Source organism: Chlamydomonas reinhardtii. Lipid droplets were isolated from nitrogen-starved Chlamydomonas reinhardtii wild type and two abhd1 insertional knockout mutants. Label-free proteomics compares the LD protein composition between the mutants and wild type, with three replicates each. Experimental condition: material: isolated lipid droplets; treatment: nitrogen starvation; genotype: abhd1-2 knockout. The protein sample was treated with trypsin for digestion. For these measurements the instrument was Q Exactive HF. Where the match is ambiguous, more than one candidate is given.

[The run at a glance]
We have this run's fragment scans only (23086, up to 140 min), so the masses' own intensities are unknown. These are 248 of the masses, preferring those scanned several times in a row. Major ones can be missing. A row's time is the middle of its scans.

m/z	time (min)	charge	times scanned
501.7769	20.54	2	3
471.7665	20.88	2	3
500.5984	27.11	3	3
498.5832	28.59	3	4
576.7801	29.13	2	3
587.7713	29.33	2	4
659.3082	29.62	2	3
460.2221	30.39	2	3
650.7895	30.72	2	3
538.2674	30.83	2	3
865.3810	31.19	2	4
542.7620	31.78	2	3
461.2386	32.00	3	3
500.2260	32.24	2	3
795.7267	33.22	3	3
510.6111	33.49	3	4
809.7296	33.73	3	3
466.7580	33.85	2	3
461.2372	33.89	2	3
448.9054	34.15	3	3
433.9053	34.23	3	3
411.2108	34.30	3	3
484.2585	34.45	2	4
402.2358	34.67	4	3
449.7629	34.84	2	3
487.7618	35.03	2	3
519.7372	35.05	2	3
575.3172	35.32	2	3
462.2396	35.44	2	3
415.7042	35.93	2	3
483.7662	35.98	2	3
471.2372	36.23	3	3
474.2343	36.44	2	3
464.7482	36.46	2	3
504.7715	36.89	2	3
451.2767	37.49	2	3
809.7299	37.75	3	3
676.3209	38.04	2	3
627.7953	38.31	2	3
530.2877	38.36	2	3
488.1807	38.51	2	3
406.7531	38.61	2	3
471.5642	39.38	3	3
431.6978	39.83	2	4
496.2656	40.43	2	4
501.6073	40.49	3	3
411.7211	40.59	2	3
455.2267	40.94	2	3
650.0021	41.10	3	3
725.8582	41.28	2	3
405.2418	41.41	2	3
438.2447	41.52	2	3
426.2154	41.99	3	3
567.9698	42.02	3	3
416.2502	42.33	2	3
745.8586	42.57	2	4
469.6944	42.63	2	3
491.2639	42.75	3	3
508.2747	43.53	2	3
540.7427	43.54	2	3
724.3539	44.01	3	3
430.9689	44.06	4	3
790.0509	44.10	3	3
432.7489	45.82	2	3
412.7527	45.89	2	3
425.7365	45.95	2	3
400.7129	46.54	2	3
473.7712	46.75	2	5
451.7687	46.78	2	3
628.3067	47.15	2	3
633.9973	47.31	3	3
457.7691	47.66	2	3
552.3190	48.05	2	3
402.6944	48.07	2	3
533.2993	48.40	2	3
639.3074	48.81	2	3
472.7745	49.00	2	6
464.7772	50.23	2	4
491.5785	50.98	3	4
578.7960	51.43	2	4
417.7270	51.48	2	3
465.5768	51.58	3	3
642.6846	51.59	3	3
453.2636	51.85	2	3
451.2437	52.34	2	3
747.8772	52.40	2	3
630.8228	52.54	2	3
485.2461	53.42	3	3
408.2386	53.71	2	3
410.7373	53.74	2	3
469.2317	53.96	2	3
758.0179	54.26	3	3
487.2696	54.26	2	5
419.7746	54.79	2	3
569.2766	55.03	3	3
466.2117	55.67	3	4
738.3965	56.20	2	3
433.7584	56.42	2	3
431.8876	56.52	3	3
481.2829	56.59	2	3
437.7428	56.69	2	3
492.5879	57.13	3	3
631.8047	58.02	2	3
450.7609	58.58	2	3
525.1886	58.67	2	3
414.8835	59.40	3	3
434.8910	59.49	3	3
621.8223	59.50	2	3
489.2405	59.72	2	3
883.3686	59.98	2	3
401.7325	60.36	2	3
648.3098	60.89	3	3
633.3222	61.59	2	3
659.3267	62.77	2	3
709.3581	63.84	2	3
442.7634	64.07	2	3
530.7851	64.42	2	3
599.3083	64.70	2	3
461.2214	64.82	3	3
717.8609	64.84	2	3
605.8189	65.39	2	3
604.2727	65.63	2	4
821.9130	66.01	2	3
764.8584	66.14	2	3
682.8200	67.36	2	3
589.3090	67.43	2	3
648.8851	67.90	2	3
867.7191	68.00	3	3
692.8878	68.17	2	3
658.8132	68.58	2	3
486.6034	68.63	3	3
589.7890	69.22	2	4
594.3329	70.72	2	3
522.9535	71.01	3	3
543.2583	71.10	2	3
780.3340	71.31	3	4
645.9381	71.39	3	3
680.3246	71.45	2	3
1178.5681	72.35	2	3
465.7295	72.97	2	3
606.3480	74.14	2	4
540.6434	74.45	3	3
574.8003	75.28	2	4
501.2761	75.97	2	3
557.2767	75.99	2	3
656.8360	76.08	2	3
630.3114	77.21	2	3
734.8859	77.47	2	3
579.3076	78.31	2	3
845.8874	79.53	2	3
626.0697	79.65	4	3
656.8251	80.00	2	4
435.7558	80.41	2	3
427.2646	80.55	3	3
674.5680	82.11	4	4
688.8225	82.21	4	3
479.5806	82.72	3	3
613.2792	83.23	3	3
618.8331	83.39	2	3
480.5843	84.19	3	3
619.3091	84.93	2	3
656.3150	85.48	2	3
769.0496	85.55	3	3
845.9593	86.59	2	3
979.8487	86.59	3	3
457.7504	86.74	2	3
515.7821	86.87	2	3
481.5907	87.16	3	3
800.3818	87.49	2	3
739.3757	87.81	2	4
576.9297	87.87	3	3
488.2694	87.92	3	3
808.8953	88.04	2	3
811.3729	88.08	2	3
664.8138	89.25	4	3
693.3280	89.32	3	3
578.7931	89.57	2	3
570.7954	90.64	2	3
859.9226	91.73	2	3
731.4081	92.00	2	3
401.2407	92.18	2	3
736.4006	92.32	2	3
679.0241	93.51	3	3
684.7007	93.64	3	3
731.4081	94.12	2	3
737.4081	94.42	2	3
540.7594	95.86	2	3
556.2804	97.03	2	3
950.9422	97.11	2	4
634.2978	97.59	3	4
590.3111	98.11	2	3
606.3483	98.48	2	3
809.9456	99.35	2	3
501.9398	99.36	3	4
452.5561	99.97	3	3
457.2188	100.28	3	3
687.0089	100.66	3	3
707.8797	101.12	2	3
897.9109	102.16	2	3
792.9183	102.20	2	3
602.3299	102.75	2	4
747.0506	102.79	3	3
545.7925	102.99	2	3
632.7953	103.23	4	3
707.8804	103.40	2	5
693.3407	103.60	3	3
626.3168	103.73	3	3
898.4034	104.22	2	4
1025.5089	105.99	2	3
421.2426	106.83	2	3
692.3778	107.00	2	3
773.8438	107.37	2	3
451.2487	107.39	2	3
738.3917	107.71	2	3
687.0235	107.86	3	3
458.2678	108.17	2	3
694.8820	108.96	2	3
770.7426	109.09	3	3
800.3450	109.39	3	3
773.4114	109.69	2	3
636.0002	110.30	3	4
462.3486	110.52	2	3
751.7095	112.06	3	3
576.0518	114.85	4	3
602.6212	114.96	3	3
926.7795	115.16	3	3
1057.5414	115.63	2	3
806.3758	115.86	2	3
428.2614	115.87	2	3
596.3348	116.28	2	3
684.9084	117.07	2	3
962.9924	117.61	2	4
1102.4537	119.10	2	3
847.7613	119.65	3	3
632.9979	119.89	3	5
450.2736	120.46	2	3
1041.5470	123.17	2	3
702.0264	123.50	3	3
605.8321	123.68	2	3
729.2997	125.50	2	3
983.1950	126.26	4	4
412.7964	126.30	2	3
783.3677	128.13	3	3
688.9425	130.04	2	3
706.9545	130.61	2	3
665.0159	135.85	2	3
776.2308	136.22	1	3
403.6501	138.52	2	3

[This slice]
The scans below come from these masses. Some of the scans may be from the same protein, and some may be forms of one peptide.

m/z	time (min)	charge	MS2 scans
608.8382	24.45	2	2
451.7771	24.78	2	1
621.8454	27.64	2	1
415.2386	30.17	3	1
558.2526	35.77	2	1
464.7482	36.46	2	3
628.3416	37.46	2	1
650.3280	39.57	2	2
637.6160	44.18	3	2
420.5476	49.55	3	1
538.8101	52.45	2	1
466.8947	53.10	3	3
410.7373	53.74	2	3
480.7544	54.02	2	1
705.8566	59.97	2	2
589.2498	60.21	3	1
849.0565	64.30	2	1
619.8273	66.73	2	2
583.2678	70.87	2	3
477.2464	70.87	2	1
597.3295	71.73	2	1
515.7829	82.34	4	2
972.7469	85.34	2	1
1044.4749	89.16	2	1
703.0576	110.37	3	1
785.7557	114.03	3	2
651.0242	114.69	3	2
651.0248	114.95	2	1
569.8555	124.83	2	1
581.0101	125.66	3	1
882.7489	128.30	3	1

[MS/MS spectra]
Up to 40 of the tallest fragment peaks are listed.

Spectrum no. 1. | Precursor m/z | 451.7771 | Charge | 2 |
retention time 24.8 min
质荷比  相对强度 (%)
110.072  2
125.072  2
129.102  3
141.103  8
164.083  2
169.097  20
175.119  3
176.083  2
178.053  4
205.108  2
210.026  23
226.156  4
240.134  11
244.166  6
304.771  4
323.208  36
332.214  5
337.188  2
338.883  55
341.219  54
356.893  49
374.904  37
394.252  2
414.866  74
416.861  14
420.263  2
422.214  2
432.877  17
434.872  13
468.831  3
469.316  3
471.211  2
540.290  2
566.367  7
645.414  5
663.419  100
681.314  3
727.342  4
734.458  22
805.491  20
Marked peaks: {"663.419": "y6", "341.219": "y3", "323.208": "y3-H2O", "734.458": "y7", "169.097": "b2", "805.491": "y8", "240.134": "b3", "141.103": "a2", "566.367": "y5", "244.166": "y2", "332.214": "y6(2+)", "226.156": "y2-H2O", "129.102": "y1-H2O", "469.316": "y4", "337.188": "b4", "420.263": "internal-PPKP"}
Shortlist: {"PAAPPKPPK": 0.99}

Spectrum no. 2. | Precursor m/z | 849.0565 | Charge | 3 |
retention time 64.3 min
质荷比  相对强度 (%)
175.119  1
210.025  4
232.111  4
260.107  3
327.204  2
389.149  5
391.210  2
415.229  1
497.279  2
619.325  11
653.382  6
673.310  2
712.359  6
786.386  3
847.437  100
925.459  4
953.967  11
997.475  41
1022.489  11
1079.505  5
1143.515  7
Marked peaks: {"997.475": "y21(2+)", "953.967": "y20(2+)", "1143.515": "y23(2+)", "712.359": "y13(2+)", "653.382": "y6", "389.149": "b3", "232.111": "a2", "925.459": "y19(2+)", "260.107": "b2", "175.119": "y1"}
Shortlist: {"C[Carbamidomethyl]VEYSGGGPSGAPAEVC[Carbamidomethyl]VDAPRPGR": 0.90}

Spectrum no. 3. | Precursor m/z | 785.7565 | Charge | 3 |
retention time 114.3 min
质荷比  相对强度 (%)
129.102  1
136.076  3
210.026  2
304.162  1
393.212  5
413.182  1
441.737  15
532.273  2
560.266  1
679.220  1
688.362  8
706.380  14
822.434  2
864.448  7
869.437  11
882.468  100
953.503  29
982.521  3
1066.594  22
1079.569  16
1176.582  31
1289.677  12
Marked peaks: {"882.468": "y8", "1176.582": "b11", "953.503": "y9", "1066.594": "y10", "441.737": "y8(2+)", "1289.677": "b12", "688.362": "y6", "864.448": "y16(2+)", "393.212": "y7(2+)", "532.273": "y4", "304.162": "y2"}
Shortlist: {"LKVTADW[Dioxidation]TGTAILAPPGVVEER": 0.30}

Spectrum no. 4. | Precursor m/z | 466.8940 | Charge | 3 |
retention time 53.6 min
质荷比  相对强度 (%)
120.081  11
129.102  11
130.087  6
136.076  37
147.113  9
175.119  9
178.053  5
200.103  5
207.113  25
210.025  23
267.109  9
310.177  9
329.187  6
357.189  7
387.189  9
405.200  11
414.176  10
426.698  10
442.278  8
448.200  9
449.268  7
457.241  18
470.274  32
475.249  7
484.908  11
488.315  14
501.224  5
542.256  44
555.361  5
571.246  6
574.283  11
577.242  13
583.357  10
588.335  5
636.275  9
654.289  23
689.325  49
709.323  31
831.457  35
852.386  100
Marked peaks: {"852.386": "y6", "689.325": "y5", "542.256": "y4", "136.076": "immonium Y", "207.113": "a2", "577.242": "internal-YFHE", "405.200": "y3", "129.102": "y1-H2O", "120.081": "immonium F", "414.176": "internal-FHE", "426.698": "y6(2+)", "387.189": "y3-H2O", "147.113": "y1", "448.200": "internal-YFH", "267.109": "internal-HE", "130.087": "y1-NH3", "200.103": "internal-QA"}
Shortlist: {"AYQAIYFHEEK": 0.99}

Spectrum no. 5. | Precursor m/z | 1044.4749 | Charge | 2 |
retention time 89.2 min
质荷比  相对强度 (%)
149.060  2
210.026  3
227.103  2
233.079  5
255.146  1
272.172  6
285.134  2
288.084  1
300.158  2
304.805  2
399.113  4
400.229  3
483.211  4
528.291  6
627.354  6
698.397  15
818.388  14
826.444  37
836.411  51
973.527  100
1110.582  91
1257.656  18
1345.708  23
Marked peaks: {"973.527": "y8", "1110.582": "y9", "836.411": "y14(2+)", "826.444": "y7", "1257.656": "y10", "698.397": "y6", "627.354": "y5", "272.172": "y2", "528.291": "y4", "399.113": "b4-H2O", "400.229": "y3", "227.103": "internal-PE", "285.134": "internal-FH", "288.084": "internal-GDD", "255.146": "y2-NH3"}
Shortlist: {"[Acetyl]-SGDDPETSFHFQAVQQPR": 0.99}

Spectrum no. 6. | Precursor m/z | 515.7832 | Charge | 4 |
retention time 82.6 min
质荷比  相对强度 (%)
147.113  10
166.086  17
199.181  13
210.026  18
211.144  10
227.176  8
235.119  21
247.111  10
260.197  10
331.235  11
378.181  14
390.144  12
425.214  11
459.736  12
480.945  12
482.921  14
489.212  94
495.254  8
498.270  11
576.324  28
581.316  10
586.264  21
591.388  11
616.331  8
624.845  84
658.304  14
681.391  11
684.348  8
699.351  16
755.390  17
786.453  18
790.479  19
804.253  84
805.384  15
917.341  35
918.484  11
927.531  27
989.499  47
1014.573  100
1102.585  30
Marked peaks: {"1014.573": "y9", "489.212": "b4", "624.845": "y11(2+)", "576.324": "y10(2+)", "927.531": "y8", "235.119": "internal-PH", "586.264": "b5", "790.479": "y7", "786.453": "y14(2+)", "699.351": "b6", "658.304": "internal-PHSHAQ", "199.181": "internal-LL-CO", "390.144": "internal-M[Oxidation]NQ", "425.214": "b4-CH4SO", "591.388": "y5", "681.391": "y12(2+)", "331.235": "y3", "147.113": "y1", "247.111": "b2", "211.144": "internal-PL", "260.197": "y2", "227.176": "internal-LL", "616.331": "y11-NH3(2+)"}
Shortlist: {"VM[Oxidation]NQPLLPHSHAQFLALK": 0.99}

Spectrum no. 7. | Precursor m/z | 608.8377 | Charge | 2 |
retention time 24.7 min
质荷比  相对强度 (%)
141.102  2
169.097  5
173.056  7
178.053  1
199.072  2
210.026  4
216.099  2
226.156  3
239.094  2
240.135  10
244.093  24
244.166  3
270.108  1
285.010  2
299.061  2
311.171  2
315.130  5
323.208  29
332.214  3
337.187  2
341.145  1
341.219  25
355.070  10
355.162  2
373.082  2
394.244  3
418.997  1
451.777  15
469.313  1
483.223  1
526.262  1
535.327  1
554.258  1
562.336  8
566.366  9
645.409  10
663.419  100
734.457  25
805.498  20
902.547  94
Against scan 1, this peptide measures about 314.12 Da heavier. The peaks in common include scan 1's y2, y3, y4, y5, y6, y6(2+), y7 and y8. Moved by the same mass: that scan's b2 to 483.223 (b6 here), b3 to 554.258 (b7 here).
Marked peaks: {"663.419": "y6", "902.547": "y9", "323.208": "y3-H2O", "341.219": "y3", "734.457": "y7", "244.093": "b3", "805.498": "y8", "451.777": "y9(2+)", "240.135": "internal-AAP", "566.366": "y5", "562.336": "internal-PAAPPK", "173.056": "b2", "169.097": "internal-AP", "315.130": "b4", "244.166": "y2", "332.214": "y6(2+)", "226.156": "y2-H2O", "394.244": "internal-APPK", "311.171": "internal-AAPA", "337.187": "internal-PAAP", "216.099": "a3", "141.102": "internal-AP-CO", "554.258": "b7", "526.262": "a7", "469.313": "y4", "483.223": "b6"}
Shortlist: {"DGAAPAAPPKPPK": 0.99}

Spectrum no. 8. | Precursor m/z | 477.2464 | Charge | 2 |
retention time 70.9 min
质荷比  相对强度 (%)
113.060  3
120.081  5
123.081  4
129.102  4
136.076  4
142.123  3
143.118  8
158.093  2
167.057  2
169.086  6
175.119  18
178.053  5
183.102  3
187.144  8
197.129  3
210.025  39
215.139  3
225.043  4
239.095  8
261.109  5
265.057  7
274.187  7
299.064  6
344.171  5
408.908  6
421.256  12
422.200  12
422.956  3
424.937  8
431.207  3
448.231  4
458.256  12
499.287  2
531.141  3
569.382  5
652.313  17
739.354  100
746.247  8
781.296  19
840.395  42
Marked peaks: {"739.354": "y6", "840.395": "y7", "175.119": "y1", "652.313": "y5", "187.144": "a2", "120.081": "immonium F", "344.171": "y2-NH3", "448.231": "y3", "431.207": "y3-NH3", "197.129": "b2-H2O", "215.139": "b2", "158.093": "y1-NH3"}
Shortlist: {"LTSGFSWR": 0.99}

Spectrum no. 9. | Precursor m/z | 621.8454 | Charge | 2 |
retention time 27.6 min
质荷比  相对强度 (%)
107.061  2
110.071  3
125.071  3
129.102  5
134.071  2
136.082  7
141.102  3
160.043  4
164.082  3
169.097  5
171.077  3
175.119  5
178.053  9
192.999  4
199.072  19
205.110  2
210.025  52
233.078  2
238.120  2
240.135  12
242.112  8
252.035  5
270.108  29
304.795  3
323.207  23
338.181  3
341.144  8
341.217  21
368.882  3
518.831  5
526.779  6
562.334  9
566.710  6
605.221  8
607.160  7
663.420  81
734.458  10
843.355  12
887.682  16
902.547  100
Against scan 7, the neutral mass is about 26.02 Da heavier. Shared peaks include scan 7's y3, y6, y7 and y9. Moved by the same mass: scan 7's b2 to 199.072, b3 to 270.108, b4 to 341.144.
Marked peaks: {"902.547": "y9", "663.420": "y6", "270.108": "b3", "323.207": "y3-H2O", "341.217": "y3", "199.072": "b2", "240.135": "internal-AAP", "734.458": "y7", "562.334": "internal-PAAPPK", "341.144": "b4", "242.112": "a3", "169.097": "internal-AP", "129.102": "y1-H2O", "141.102": "internal-AP-CO", "171.077": "a2"}
Shortlist: {"[Delta:H(2)C(2)]-DGAAPAAPPKPPK": 0.70}

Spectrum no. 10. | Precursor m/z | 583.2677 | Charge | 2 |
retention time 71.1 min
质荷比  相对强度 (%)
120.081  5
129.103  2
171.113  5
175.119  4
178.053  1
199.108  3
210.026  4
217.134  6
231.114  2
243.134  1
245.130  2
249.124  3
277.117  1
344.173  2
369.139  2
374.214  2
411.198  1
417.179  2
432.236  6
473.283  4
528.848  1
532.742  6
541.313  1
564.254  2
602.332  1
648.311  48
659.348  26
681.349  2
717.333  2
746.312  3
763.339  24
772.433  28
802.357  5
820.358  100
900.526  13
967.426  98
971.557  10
Marked peaks: {"820.358": "y7", "967.426": "y8", "648.311": "y5", "763.339": "y6", "432.236": "y3", "532.742": "y9(2+)", "217.134": "internal-PF-CO", "120.081": "immonium F", "802.357": "y7-H2O", "171.113": "a2", "175.119": "y1", "746.312": "y6-NH3", "199.108": "b2", "417.179": "internal-PFGD", "344.173": "y2-NH3", "245.130": "internal-PF"}
Shortlist: {"TPFGDSEAWR": 0.99}

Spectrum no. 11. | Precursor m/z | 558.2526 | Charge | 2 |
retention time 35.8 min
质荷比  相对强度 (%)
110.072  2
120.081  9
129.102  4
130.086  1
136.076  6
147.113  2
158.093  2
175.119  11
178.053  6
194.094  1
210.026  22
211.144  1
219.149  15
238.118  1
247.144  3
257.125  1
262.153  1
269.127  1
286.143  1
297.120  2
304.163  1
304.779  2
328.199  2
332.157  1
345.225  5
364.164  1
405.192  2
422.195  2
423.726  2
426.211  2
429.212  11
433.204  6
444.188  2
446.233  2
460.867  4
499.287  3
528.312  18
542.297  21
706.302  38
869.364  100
Marked peaks: {"869.364": "y7", "706.302": "y6", "219.149": "a2", "175.119": "y1", "120.081": "immonium F", "136.076": "immonium Y", "433.204": "y3", "247.144": "b2", "158.093": "y1-NH3", "304.163": "y2"}
Shortlist: {"FVYGTDEER": 0.99}

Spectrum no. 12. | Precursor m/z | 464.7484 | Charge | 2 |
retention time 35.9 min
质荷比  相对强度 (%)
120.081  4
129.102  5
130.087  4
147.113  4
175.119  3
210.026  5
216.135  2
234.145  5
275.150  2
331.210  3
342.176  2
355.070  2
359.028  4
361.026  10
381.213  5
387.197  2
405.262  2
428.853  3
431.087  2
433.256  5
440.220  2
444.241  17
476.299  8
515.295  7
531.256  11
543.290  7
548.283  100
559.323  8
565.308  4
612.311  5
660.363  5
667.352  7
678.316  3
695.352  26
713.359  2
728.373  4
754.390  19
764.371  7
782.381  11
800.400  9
Marked peaks: {"548.283": "b4", "695.352": "b5", "754.390": "a6", "531.256": "b4-NH3", "782.381": "b6", "764.371": "b6-H2O", "667.352": "a5", "234.145": "y2", "129.102": "y1-H2O", "381.213": "y3", "433.256": "b3", "147.113": "y1", "120.081": "immonium F", "130.087": "y1-NH3", "405.262": "a3", "216.135": "y2-H2O"}
Shortlist: {"RYIDFSK": 0.98}

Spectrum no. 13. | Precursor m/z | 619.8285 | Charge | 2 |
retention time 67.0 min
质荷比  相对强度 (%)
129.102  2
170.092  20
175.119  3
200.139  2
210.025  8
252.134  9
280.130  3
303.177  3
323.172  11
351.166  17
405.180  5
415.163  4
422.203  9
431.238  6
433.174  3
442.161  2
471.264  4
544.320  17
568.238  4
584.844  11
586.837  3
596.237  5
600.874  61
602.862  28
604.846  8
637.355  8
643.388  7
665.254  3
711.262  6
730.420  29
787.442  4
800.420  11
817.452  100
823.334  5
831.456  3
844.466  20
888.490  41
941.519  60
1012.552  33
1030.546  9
Marked peaks: {"817.452": "y7", "941.519": "y9-H2O", "888.490": "y8", "1012.552": "y10-H2O", "730.420": "y6", "351.166": "b4", "544.320": "y4", "800.420": "y7-NH3", "323.172": "a4", "422.203": "b5", "252.134": "a3", "643.388": "y5", "431.238": "y3", "405.180": "b5-NH3", "471.264": "y9-H2O(2+)", "280.130": "b3", "303.177": "y2", "175.119": "y1"}
Shortlist: {"[Gln->pyro-Glu]-QPAAASSVLQQR": 0.99}

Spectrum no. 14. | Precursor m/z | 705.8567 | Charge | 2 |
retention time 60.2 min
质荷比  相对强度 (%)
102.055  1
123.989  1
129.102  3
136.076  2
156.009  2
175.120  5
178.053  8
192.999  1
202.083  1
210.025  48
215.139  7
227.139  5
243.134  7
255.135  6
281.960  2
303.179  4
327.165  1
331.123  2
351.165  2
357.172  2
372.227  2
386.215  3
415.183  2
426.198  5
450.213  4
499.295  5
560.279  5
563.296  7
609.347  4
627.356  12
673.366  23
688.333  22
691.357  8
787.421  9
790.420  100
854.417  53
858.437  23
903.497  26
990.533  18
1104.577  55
Marked peaks: {"790.420": "y6-CH4SO", "1104.577": "y9-CH4SO", "854.417": "y6", "990.533": "y8-CH4SO", "627.356": "y5-CH4SO", "691.357": "y5", "243.134": "b2", "215.139": "a2", "563.296": "y4", "426.198": "b4-H2O", "175.120": "y1", "450.213": "y3", "386.215": "y3-CH4SO", "357.172": "b3", "136.076": "immonium Y", "331.123": "internal-ENS", "102.055": "immonium E"}
Shortlist: {"IENSLYQIQM[Oxidation]R": 0.99}

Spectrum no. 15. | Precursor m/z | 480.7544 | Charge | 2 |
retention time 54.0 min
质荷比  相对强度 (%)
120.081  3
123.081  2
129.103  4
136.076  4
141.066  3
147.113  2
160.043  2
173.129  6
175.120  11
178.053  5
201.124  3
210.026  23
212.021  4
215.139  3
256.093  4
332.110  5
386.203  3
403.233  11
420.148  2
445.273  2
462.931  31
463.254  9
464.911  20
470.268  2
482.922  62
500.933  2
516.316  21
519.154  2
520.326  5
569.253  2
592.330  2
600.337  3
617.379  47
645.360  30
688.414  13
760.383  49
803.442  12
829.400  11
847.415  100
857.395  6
Marked peaks: {"847.415": "y7", "760.383": "y6", "645.360": "y5", "516.316": "y4", "175.120": "y1", "403.233": "y3", "173.129": "a2", "332.110": "internal-SDE", "201.124": "b2", "386.203": "y3-NH3"}
Shortlist: {"LSDELLDR": 0.99}

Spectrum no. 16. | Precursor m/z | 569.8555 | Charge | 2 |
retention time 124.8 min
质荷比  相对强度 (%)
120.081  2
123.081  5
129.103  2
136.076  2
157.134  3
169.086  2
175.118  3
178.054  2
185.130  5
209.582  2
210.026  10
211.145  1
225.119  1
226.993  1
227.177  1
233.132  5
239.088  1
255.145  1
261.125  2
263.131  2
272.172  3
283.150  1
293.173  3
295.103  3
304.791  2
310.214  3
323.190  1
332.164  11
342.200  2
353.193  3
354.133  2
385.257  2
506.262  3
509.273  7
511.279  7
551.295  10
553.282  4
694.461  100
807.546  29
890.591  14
Marked peaks: {"694.461": "y6", "807.546": "y7", "332.164": "b3", "233.132": "internal-IM[Oxidation]-CO", "185.130": "b2", "157.134": "a2", "310.214": "internal-PLV", "272.172": "y2", "175.118": "y1", "261.125": "internal-IM[Oxidation]", "385.257": "y3", "211.145": "internal-LP", "255.145": "y2-NH3"}
Shortlist: {"AIM[Oxidation]LPLVIPR": 0.99}

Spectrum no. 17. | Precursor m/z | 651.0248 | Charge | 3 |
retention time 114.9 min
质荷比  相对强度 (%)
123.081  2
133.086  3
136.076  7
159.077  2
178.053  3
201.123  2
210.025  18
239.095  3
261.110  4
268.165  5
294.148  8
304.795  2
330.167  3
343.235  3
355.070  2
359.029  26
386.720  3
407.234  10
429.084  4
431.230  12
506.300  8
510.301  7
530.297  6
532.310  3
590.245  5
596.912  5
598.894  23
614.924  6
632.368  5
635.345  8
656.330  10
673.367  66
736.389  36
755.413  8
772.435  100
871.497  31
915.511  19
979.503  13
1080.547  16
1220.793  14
Marked peaks: {"772.435": "b7", "673.367": "b6", "736.389": "y6", "871.497": "b8", "915.511": "y9-CH4SO", "1080.547": "y10", "979.503": "y9", "431.230": "internal-PVAY", "407.234": "y3", "656.330": "b6-NH3", "294.148": "y2", "506.300": "y4", "755.413": "b7-NH3", "635.345": "y5", "510.301": "b5", "136.076": "immonium Y", "530.297": "internal-PVAYV", "268.165": "internal-PVA", "343.235": "y3-CH4SO", "330.167": "internal-VTE", "386.720": "b7(2+)", "201.123": "internal-VT", "159.077": "internal-TG"}
Shortlist: {"KNPVAYVVTGSVTEVLM[Oxidation]K": 0.99}

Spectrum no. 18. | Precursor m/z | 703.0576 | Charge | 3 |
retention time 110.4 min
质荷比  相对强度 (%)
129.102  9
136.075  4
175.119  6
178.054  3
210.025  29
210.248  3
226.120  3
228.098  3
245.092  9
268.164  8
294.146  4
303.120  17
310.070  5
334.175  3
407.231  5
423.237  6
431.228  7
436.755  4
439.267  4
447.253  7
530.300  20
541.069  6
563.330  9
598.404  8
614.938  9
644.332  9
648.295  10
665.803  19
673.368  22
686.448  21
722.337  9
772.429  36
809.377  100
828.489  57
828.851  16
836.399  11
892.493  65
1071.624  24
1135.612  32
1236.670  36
Compared with scan 17, the neutral mass is about 156.10 Da heavier. Shared peaks include that scan's b6 and b7. Shifted by that mass: scan 17's y3 to 563.330 (y4 here), y6 to 892.493 (y7 here), y9 to 1135.612 (y10 here), y10 to 1236.670 (y11 here).
Marked peaks: {"892.493": "y7", "828.489": "y7-CH4SO", "1236.670": "y11", "772.429": "b7", "1135.612": "y10", "673.368": "b6", "530.300": "internal-PVAYV", "563.330": "y4", "598.404": "y5-CH4SO", "268.164": "internal-PVA", "431.228": "internal-PVAY", "175.119": "y1", "136.075": "immonium Y", "439.267": "b4", "226.120": "b2-NH3", "334.175": "internal-VAY"}
Shortlist: {"KNPVAYVVTGSVTEVLM[Oxidation]KR": 0.90}

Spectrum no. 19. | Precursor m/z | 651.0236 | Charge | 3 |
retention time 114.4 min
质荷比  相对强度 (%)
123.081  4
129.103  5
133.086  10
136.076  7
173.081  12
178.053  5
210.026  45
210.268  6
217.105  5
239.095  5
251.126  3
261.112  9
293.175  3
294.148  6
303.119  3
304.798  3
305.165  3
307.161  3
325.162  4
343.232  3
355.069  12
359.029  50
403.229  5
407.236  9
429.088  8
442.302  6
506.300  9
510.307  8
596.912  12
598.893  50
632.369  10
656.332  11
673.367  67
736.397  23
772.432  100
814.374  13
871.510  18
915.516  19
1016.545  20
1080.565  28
The same precursor as scan 17. Recurring here: that scan's b6, b7, b8, y2, y3, y4, y6 and y10.
Marked peaks: {"772.432": "b7", "673.367": "b6", "1080.565": "y10", "736.397": "y6", "915.516": "y9-CH4SO", "871.510": "b8", "656.332": "b6-NH3", "407.236": "y3", "506.300": "y4", "510.307": "b5", "136.076": "immonium Y", "294.148": "y2", "442.302": "y4-CH4SO", "129.103": "y1-H2O"}
Shortlist: {"KNPVAYVVTGSVTEVLM[Oxidation]K": 0.90}

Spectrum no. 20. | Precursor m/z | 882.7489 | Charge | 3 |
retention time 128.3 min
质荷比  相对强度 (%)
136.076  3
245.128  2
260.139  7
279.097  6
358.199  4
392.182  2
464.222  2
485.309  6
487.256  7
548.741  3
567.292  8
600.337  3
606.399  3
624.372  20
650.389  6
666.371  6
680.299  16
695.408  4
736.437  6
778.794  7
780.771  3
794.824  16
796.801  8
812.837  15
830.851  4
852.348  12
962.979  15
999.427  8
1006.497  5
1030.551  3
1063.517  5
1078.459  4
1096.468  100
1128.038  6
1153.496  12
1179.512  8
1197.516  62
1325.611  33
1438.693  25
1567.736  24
Marked peaks: {"1096.468": "y9", "1197.516": "y10", "1325.611": "y11", "1438.693": "y12", "1567.736": "y13", "680.299": "y5", "962.979": "y16(2+)", "852.348": "y7", "1179.512": "y10-H2O", "999.427": "y8", "487.256": "internal-PFIE", "279.097": "b2", "1128.038": "y19(2+)", "1063.517": "y18(2+)", "1006.497": "y17(2+)", "1078.459": "y9-H2O", "600.337": "internal-PFIEL", "548.741": "y9(2+)", "136.076": "immonium Y", "392.182": "b3", "245.128": "internal-PF", "464.222": "y3"}
Shortlist: {"YDLENSPFIELKTPFGDSEAW[Dioxidation]R": 0.85}

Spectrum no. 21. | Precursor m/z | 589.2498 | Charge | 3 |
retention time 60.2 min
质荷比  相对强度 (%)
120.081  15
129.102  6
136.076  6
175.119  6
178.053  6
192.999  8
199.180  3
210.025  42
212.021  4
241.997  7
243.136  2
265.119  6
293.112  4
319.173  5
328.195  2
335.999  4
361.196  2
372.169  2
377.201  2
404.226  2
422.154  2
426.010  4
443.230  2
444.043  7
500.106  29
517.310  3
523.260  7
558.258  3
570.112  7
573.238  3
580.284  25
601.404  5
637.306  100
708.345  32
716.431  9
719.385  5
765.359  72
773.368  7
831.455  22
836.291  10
Marked peaks: {"637.306": "y7", "765.359": "y9", "708.345": "y8", "580.284": "y6", "120.081": "immonium F", "523.260": "y5", "175.119": "y1", "319.173": "y3"}
Shortlist: {"FSSC[Carbamidomethyl]GGGGGSFGAGGGFGSR": 0.90}

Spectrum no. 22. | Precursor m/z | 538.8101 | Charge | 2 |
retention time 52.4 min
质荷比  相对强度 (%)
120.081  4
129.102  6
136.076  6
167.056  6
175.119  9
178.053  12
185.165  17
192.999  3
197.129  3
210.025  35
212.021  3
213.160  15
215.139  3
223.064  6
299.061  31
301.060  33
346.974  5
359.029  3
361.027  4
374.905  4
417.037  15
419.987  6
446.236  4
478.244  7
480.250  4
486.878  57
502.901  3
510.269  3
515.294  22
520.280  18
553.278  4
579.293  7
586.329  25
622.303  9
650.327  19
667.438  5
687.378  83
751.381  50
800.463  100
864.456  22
Marked peaks: {"800.463": "y8-CH4SO", "687.378": "y7-CH4SO", "751.381": "y7", "586.329": "y6-CH4SO", "864.456": "y8", "515.294": "y5-CH4SO", "650.327": "y6", "185.165": "a2", "213.160": "b2", "175.119": "y1", "478.244": "y4", "579.293": "y5"}
Shortlist: {"VLLTATGVM[Oxidation]R": 0.99}

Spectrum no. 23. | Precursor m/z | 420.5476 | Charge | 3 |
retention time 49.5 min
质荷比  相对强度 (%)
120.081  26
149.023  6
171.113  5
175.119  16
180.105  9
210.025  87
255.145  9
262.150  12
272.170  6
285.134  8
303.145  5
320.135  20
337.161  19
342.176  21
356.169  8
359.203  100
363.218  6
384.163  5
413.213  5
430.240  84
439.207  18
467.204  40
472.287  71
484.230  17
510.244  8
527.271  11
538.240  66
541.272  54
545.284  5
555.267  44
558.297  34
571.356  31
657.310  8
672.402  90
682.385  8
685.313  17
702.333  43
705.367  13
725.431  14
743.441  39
Marked peaks: {"359.203": "y3", "430.240": "y4", "538.240": "b5-NH3", "541.272": "y5-NH3", "555.267": "b5", "702.333": "b6", "467.204": "b4-NH3", "558.297": "y5", "120.081": "immonium F", "342.176": "y3-NH3", "320.135": "b3-NH3", "337.161": "b3", "484.230": "b4", "685.313": "b6-NH3", "175.119": "y1", "705.367": "y6", "262.150": "y2", "527.271": "a5", "180.105": "y3(2+)", "356.169": "internal-AHF", "285.134": "internal-HF", "413.213": "y4-NH3"}
Shortlist: {"QAHFAFQAPSR": 0.99}

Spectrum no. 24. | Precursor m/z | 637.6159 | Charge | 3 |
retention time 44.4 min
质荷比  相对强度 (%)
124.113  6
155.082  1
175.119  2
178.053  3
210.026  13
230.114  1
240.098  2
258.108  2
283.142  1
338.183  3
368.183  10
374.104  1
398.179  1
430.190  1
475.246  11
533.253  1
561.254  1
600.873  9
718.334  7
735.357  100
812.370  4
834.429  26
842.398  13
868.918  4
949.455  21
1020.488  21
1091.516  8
Marked peaks: {"735.357": "y5", "834.429": "y6", "1020.488": "y8", "949.455": "y7", "475.246": "y3", "368.183": "y5(2+)", "1091.516": "y9", "718.334": "y5-NH3", "338.183": "y2", "175.119": "y1", "258.108": "internal-QE", "240.098": "internal-QE-H2O", "283.142": "b3-H2O", "155.082": "b2-H2O", "430.190": "b4", "230.114": "internal-TQ"}
Shortlist: {"ATQEQM[Oxidation]DAADVPYHYR": 0.99}

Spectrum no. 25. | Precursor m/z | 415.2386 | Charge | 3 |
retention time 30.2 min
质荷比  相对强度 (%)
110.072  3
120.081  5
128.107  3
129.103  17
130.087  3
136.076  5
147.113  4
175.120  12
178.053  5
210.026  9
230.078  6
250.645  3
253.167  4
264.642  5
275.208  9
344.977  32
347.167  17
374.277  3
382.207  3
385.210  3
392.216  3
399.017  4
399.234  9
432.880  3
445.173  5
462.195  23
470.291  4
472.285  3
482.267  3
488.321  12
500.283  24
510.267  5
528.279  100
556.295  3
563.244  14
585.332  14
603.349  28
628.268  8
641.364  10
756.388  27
Marked peaks: {"528.279": "b4", "603.349": "y5", "756.388": "b6", "500.283": "a4", "129.103": "y1-H2O", "585.332": "y5-H2O", "488.321": "y4", "641.364": "b5", "399.234": "b3", "275.208": "y2", "230.078": "internal-DN", "510.267": "b4-H2O", "264.642": "b4(2+)", "147.113": "y1", "130.087": "y1-NH3", "382.207": "b3-NH3", "374.277": "y3", "128.107": "a1"}
Shortlist: {"[Acetyl]-LRSEIDNVKK": 0.85}

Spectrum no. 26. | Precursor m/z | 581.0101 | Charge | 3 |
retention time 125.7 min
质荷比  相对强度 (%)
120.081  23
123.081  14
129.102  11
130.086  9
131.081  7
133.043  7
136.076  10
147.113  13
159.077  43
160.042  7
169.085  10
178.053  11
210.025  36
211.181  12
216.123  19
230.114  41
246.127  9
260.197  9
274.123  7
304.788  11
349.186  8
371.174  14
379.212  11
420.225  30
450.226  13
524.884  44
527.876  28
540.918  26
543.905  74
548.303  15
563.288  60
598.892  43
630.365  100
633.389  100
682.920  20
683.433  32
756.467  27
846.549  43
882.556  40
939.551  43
Marked peaks: {"633.389": "y11(2+)", "630.365": "y5", "159.077": "b2", "230.114": "b3", "420.225": "y3", "756.467": "y13(2+)", "120.081": "immonium F", "682.920": "y12(2+)", "371.174": "internal-PIC[Carbamidomethyl]", "147.113": "y1", "129.102": "y1-H2O", "260.197": "y2", "130.086": "y1-NH3", "133.043": "immonium C(cam)", "131.081": "a2"}
Shortlist: {"TGAFVLGRPVLPIC[Carbamidomethyl]IK": 0.99}

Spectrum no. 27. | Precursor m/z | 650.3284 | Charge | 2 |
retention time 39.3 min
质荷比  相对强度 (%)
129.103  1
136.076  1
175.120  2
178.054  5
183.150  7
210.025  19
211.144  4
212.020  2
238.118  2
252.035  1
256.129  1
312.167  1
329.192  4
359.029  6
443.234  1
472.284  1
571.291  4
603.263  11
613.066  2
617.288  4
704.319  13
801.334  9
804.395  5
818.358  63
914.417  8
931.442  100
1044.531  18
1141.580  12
Marked peaks: {"931.442": "y8", "818.358": "y7", "1044.531": "y9", "704.319": "y6", "1141.580": "y10", "603.263": "y5", "801.334": "y7-NH3", "914.417": "y8-NH3", "183.150": "internal-PI-CO", "571.291": "y10(2+)", "211.144": "internal-PI", "329.192": "y3", "175.120": "y1", "238.118": "b3-H2O", "256.129": "b3", "312.167": "y3-NH3", "443.234": "y4"}
Shortlist: {"ASPILNTC[Carbamidomethyl]NPGR": 0.99}

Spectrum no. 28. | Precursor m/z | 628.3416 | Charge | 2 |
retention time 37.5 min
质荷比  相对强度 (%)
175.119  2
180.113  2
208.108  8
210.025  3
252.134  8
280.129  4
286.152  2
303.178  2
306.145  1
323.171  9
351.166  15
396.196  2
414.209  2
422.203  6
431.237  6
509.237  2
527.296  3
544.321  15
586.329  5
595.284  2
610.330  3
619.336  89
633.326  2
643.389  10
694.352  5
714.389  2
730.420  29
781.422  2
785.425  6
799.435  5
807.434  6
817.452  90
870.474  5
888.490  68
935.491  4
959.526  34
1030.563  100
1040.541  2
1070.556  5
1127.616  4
Relative to scan 13, this peptide measures about 17.03 Da heavier. Recurring here: that scan's y1, y2, y3, y4, y5, y6, y7 and y8.
Marked peaks: {"1030.563": "y10", "817.452": "y7", "619.336": "parent-H2O(2+)", "888.490": "y8", "959.526": "y9", "730.420": "y6", "544.321": "y4", "351.166": "b4-NH3", "643.389": "y5", "208.108": "b2-H2O", "422.203": "b5-NH3", "431.237": "y3", "807.434": "b9-H2O", "870.474": "y8-H2O", "694.352": "b8-H2O", "799.435": "y7-H2O", "1127.616": "y11", "280.129": "b3-NH3", "935.491": "b10-H2O", "527.296": "y4-NH3", "509.237": "b6-NH3", "175.119": "y1", "595.284": "b7-H2O", "414.209": "y3-NH3", "286.152": "y2-NH3", "303.178": "y2"}
Shortlist: {"QPAAASSVLQQR": 0.99}

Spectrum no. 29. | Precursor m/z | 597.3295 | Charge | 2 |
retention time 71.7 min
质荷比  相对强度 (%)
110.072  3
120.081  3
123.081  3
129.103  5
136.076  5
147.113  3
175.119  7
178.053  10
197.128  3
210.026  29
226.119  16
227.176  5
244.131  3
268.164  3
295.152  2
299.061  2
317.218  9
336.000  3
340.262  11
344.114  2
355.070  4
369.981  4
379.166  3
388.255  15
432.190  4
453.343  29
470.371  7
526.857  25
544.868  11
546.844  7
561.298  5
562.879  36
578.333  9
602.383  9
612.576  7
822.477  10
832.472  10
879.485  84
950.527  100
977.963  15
Marked peaks: {"950.527": "y10", "879.485": "y9", "226.119": "b3-H2O", "388.255": "y4", "822.477": "y8", "602.383": "y6", "317.218": "y3", "136.076": "immonium Y", "129.103": "y1-H2O", "244.131": "b3", "147.113": "y1"}
Shortlist: {"GSVAGGYTIAGLK": 0.99}

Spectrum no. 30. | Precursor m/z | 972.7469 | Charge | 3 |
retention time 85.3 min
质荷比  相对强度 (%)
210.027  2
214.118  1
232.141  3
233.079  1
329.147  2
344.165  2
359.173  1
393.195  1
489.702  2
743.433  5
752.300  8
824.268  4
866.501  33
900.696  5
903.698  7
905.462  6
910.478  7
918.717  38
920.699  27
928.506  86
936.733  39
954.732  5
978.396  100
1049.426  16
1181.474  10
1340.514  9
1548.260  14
Marked peaks: {"978.396": "y9", "1049.426": "y10", "1340.514": "y12", "752.300": "y7", "232.141": "y2", "489.702": "y9(2+)", "329.147": "b3", "344.165": "internal-PM[Oxidation]V", "214.118": "b2", "359.173": "internal-PGGF"}
Shortlist: {"VNDPTYGKPGGFPM[Oxidation]VC[Carbamidomethyl]MAPEGTC[Carbamidomethyl]SDGR": 0.80, "VNDPTYGKPGGFPMVC[Carbamidomethyl]M[Oxidation]APEGTC[Carbamidomethyl]SDGR": 0.05}

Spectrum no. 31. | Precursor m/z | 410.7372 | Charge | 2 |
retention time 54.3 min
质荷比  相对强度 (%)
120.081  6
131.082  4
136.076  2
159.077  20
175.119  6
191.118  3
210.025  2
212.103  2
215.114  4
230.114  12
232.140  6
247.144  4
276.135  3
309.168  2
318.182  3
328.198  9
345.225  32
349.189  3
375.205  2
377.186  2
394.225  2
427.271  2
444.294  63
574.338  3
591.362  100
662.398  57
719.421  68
Marked peaks: {"591.362": "y5", "719.421": "y7", "444.294": "y4", "662.398": "y6", "345.225": "y3", "159.077": "b2", "230.114": "b3", "328.198": "y3-NH3", "175.119": "y1", "120.081": "immonium F", "232.140": "y2", "131.082": "a2", "215.114": "y2-NH3", "247.144": "internal-FV", "574.338": "y5-NH3", "318.182": "internal-AFV", "276.135": "internal-GAF", "349.189": "a4", "212.103": "b3-H2O", "427.271": "y4-NH3", "375.205": "internal-GAFV", "377.186": "b4"}
Shortlist: {"TGAFVLGR": 0.99}

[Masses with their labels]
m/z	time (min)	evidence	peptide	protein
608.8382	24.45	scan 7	DGAAPAAPPKPPK	Phospholipid/glycerol acyltransferase domain-containing protein (A0A2K3DS05)
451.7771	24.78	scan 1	PAAPPKPPK	Phospholipid/glycerol acyltransferase domain-containing protein (A0A2K3DS05)
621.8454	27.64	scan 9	[Delta:H(2)C(2)]-DGAAPAAPPKPPK (uncertain)	Phospholipid/glycerol acyltransferase domain-containing protein (A0A2K3DS05), if the peptide is right
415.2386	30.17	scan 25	[Acetyl]-LRSEIDNVKK	KRT1 of Homo sapiens (or a close relative), a contaminant
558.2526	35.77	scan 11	FVYGTDEER	Protein ENHANCED DISEASE RESISTANCE 2 C-terminal domain-containing protein (A0A2K3CS36)
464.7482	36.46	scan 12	RYIDFSK	Phospholipid/glycerol acyltransferase domain-containing protein (A0A2K3DS05)
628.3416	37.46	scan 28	QPAAASSVLQQR	Phospholipid/glycerol acyltransferase domain-containing protein (A0A2K3DBU6)
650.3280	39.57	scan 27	ASPILNTC[Carbamidomethyl]NPGR	Transmembrane 9 superfamily member (A8IIL1)
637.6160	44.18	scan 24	ATQEQM[Oxidation]DAADVPYHYR	NADH dehydrogenase [ubiquinone] 1 beta subcomplex subunit 7 (Q6UKY7)
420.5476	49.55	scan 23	QAHFAFQAPSR	VOC domain-containing protein (A0A2K3DJD6)
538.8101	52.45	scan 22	VLLTATGVM[Oxidation]R	Acetyl-coenzyme A synthetase (A8JFR9)
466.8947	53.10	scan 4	AYQAIYFHEEK	Phospholipid/glycerol acyltransferase domain-containing protein (A0A2K3DS05)
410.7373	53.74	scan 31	TGAFVLGR	Phospholipid/glycerol acyltransferase domain-containing protein (A0A2K3DS05)
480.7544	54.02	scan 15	LSDELLDR	EF-hand domain-containing protein (A0A2K3DHN4)
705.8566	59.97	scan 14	IENSLYQIQM[Oxidation]R	Transmembrane 9 superfamily member (A8IIL1)
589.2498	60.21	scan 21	FSSC[Carbamidomethyl]GGGGGSFGAGGGFGSR	KRT1 of Homo sapiens (or a close relative), a contaminant
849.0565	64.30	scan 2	C[Carbamidomethyl]VEYSGGGPSGAPAEVC[Carbamidomethyl]VDAPRPGR	Cytidyltransferase-like domain-containing protein (A0A2K3DNV8)
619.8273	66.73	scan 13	[Gln->pyro-Glu]-QPAAASSVLQQR	Phospholipid/glycerol acyltransferase domain-containing protein (A0A2K3DBU6)
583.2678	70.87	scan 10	TPFGDSEAWR	Phospholipid/glycerol acyltransferase domain-containing protein (A0A2K3DS05)
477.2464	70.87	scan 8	LTSGFSWR	NADH dehydrogenase [ubiquinone] 1 beta subcomplex subunit 7 (Q6UKY7)
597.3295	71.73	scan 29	GSVAGGYTIAGLK	Protein ENHANCED DISEASE RESISTANCE 2 C-terminal domain-containing protein (A0A2K3CS36)
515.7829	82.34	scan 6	VM[Oxidation]NQPLLPHSHAQFLALK	Phospholipid/glycerol acyltransferase domain-containing protein (A0A2K3DS05)
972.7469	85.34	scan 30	VNDPTYGKPGGFPM[Oxidation]VC[Carbamidomethyl]MAPEGTC[Carbamidomethyl]SDGR (site uncertain)	Phospholipid/glycerol acyltransferase domain-containing protein (A0A2K3DS05)
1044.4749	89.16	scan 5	[Acetyl]-SGDDPETSFHFQAVQQPR	Protein ENHANCED DISEASE RESISTANCE 2 C-terminal domain-containing protein (A0A2K3CS36)
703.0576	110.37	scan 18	KNPVAYVVTGSVTEVLM[Oxidation]KR	Phospholipid/glycerol acyltransferase domain-containing protein (A0A2K3DS05)
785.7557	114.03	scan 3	LKVTADW[Dioxidation]TGTAILAPPGVVEER (only a guess)	Phospholipid/glycerol acyltransferase domain-containing protein (A0A2K3DS05), if the peptide is right
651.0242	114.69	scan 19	KNPVAYVVTGSVTEVLM[Oxidation]K	Phospholipid/glycerol acyltransferase domain-containing protein (A0A2K3DS05)
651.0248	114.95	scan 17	KNPVAYVVTGSVTEVLM[Oxidation]K	Phospholipid/glycerol acyltransferase domain-containing protein (A0A2K3DS05)
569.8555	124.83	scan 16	AIM[Oxidation]LPLVIPR	Phospholipid/glycerol acyltransferase domain-containing protein (A0A2K3DS05)
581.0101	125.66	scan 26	TGAFVLGRPVLPIC[Carbamidomethyl]IK	Phospholipid/glycerol acyltransferase domain-containing protein (A0A2K3DBU6)
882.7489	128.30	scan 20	YDLENSPFIELKTPFGDSEAW[Dioxidation]R	Phospholipid/glycerol acyltransferase domain-containing protein (A0A2K3DS05)

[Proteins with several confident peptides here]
- Scans 1, 4, 6, 7, 10, 12, 16, 17, 18, 19, 20, 30 and 31: 12 peptides of Phospholipid/glycerol acyltransferase domain-containing protein (CHLRE_05g248150v5, A0A2K3DS05). These scans cover residues 18-39, 41-50, 161-171, 175-233, 240-247, 318-335 and 359-365 of its 370 residues. Scans 3 and 9 may belong here too.
- Scans 5, 11 and 29: 3 peptides of Protein ENHANCED DISEASE RESISTANCE 2 C-terminal domain-containing protein (CHLRE_17g745697v5, A0A2K3CS36). These scans cover residues 2-19, 441-453 and 793-801 of its 925 residues.
- Scans 8 and 24: 2 peptides of NADH dehydrogenase [ubiquinone] 1 beta subcomplex subunit 7 (CHLRE_06g278188v5, Q6UKY7). These scans cover residues 12-27 and 42-49 of its 86 residues.
- Scans 13, 26 and 28: 2 peptides of Phospholipid/glycerol acyltransferase domain-containing protein (CHLRE_10g460350v5, A0A2K3DBU6). These scans cover residues 244-255 and 361-376 of its 581 residues.
- Scans 14 and 27: 2 peptides of Transmembrane 9 superfamily member (CHLRE_10g439850v5, A8IIL1). These scans cover residues 82-92 and 215-226 of its 639 residues.
- Scans 21 and 25: 2 peptides of Keratin, type II cytoskeletal 1 (KRT1, P04264, Homo sapiens), a common contaminant. These scans cover residues 46-65 and 408-417 of its 644 residues.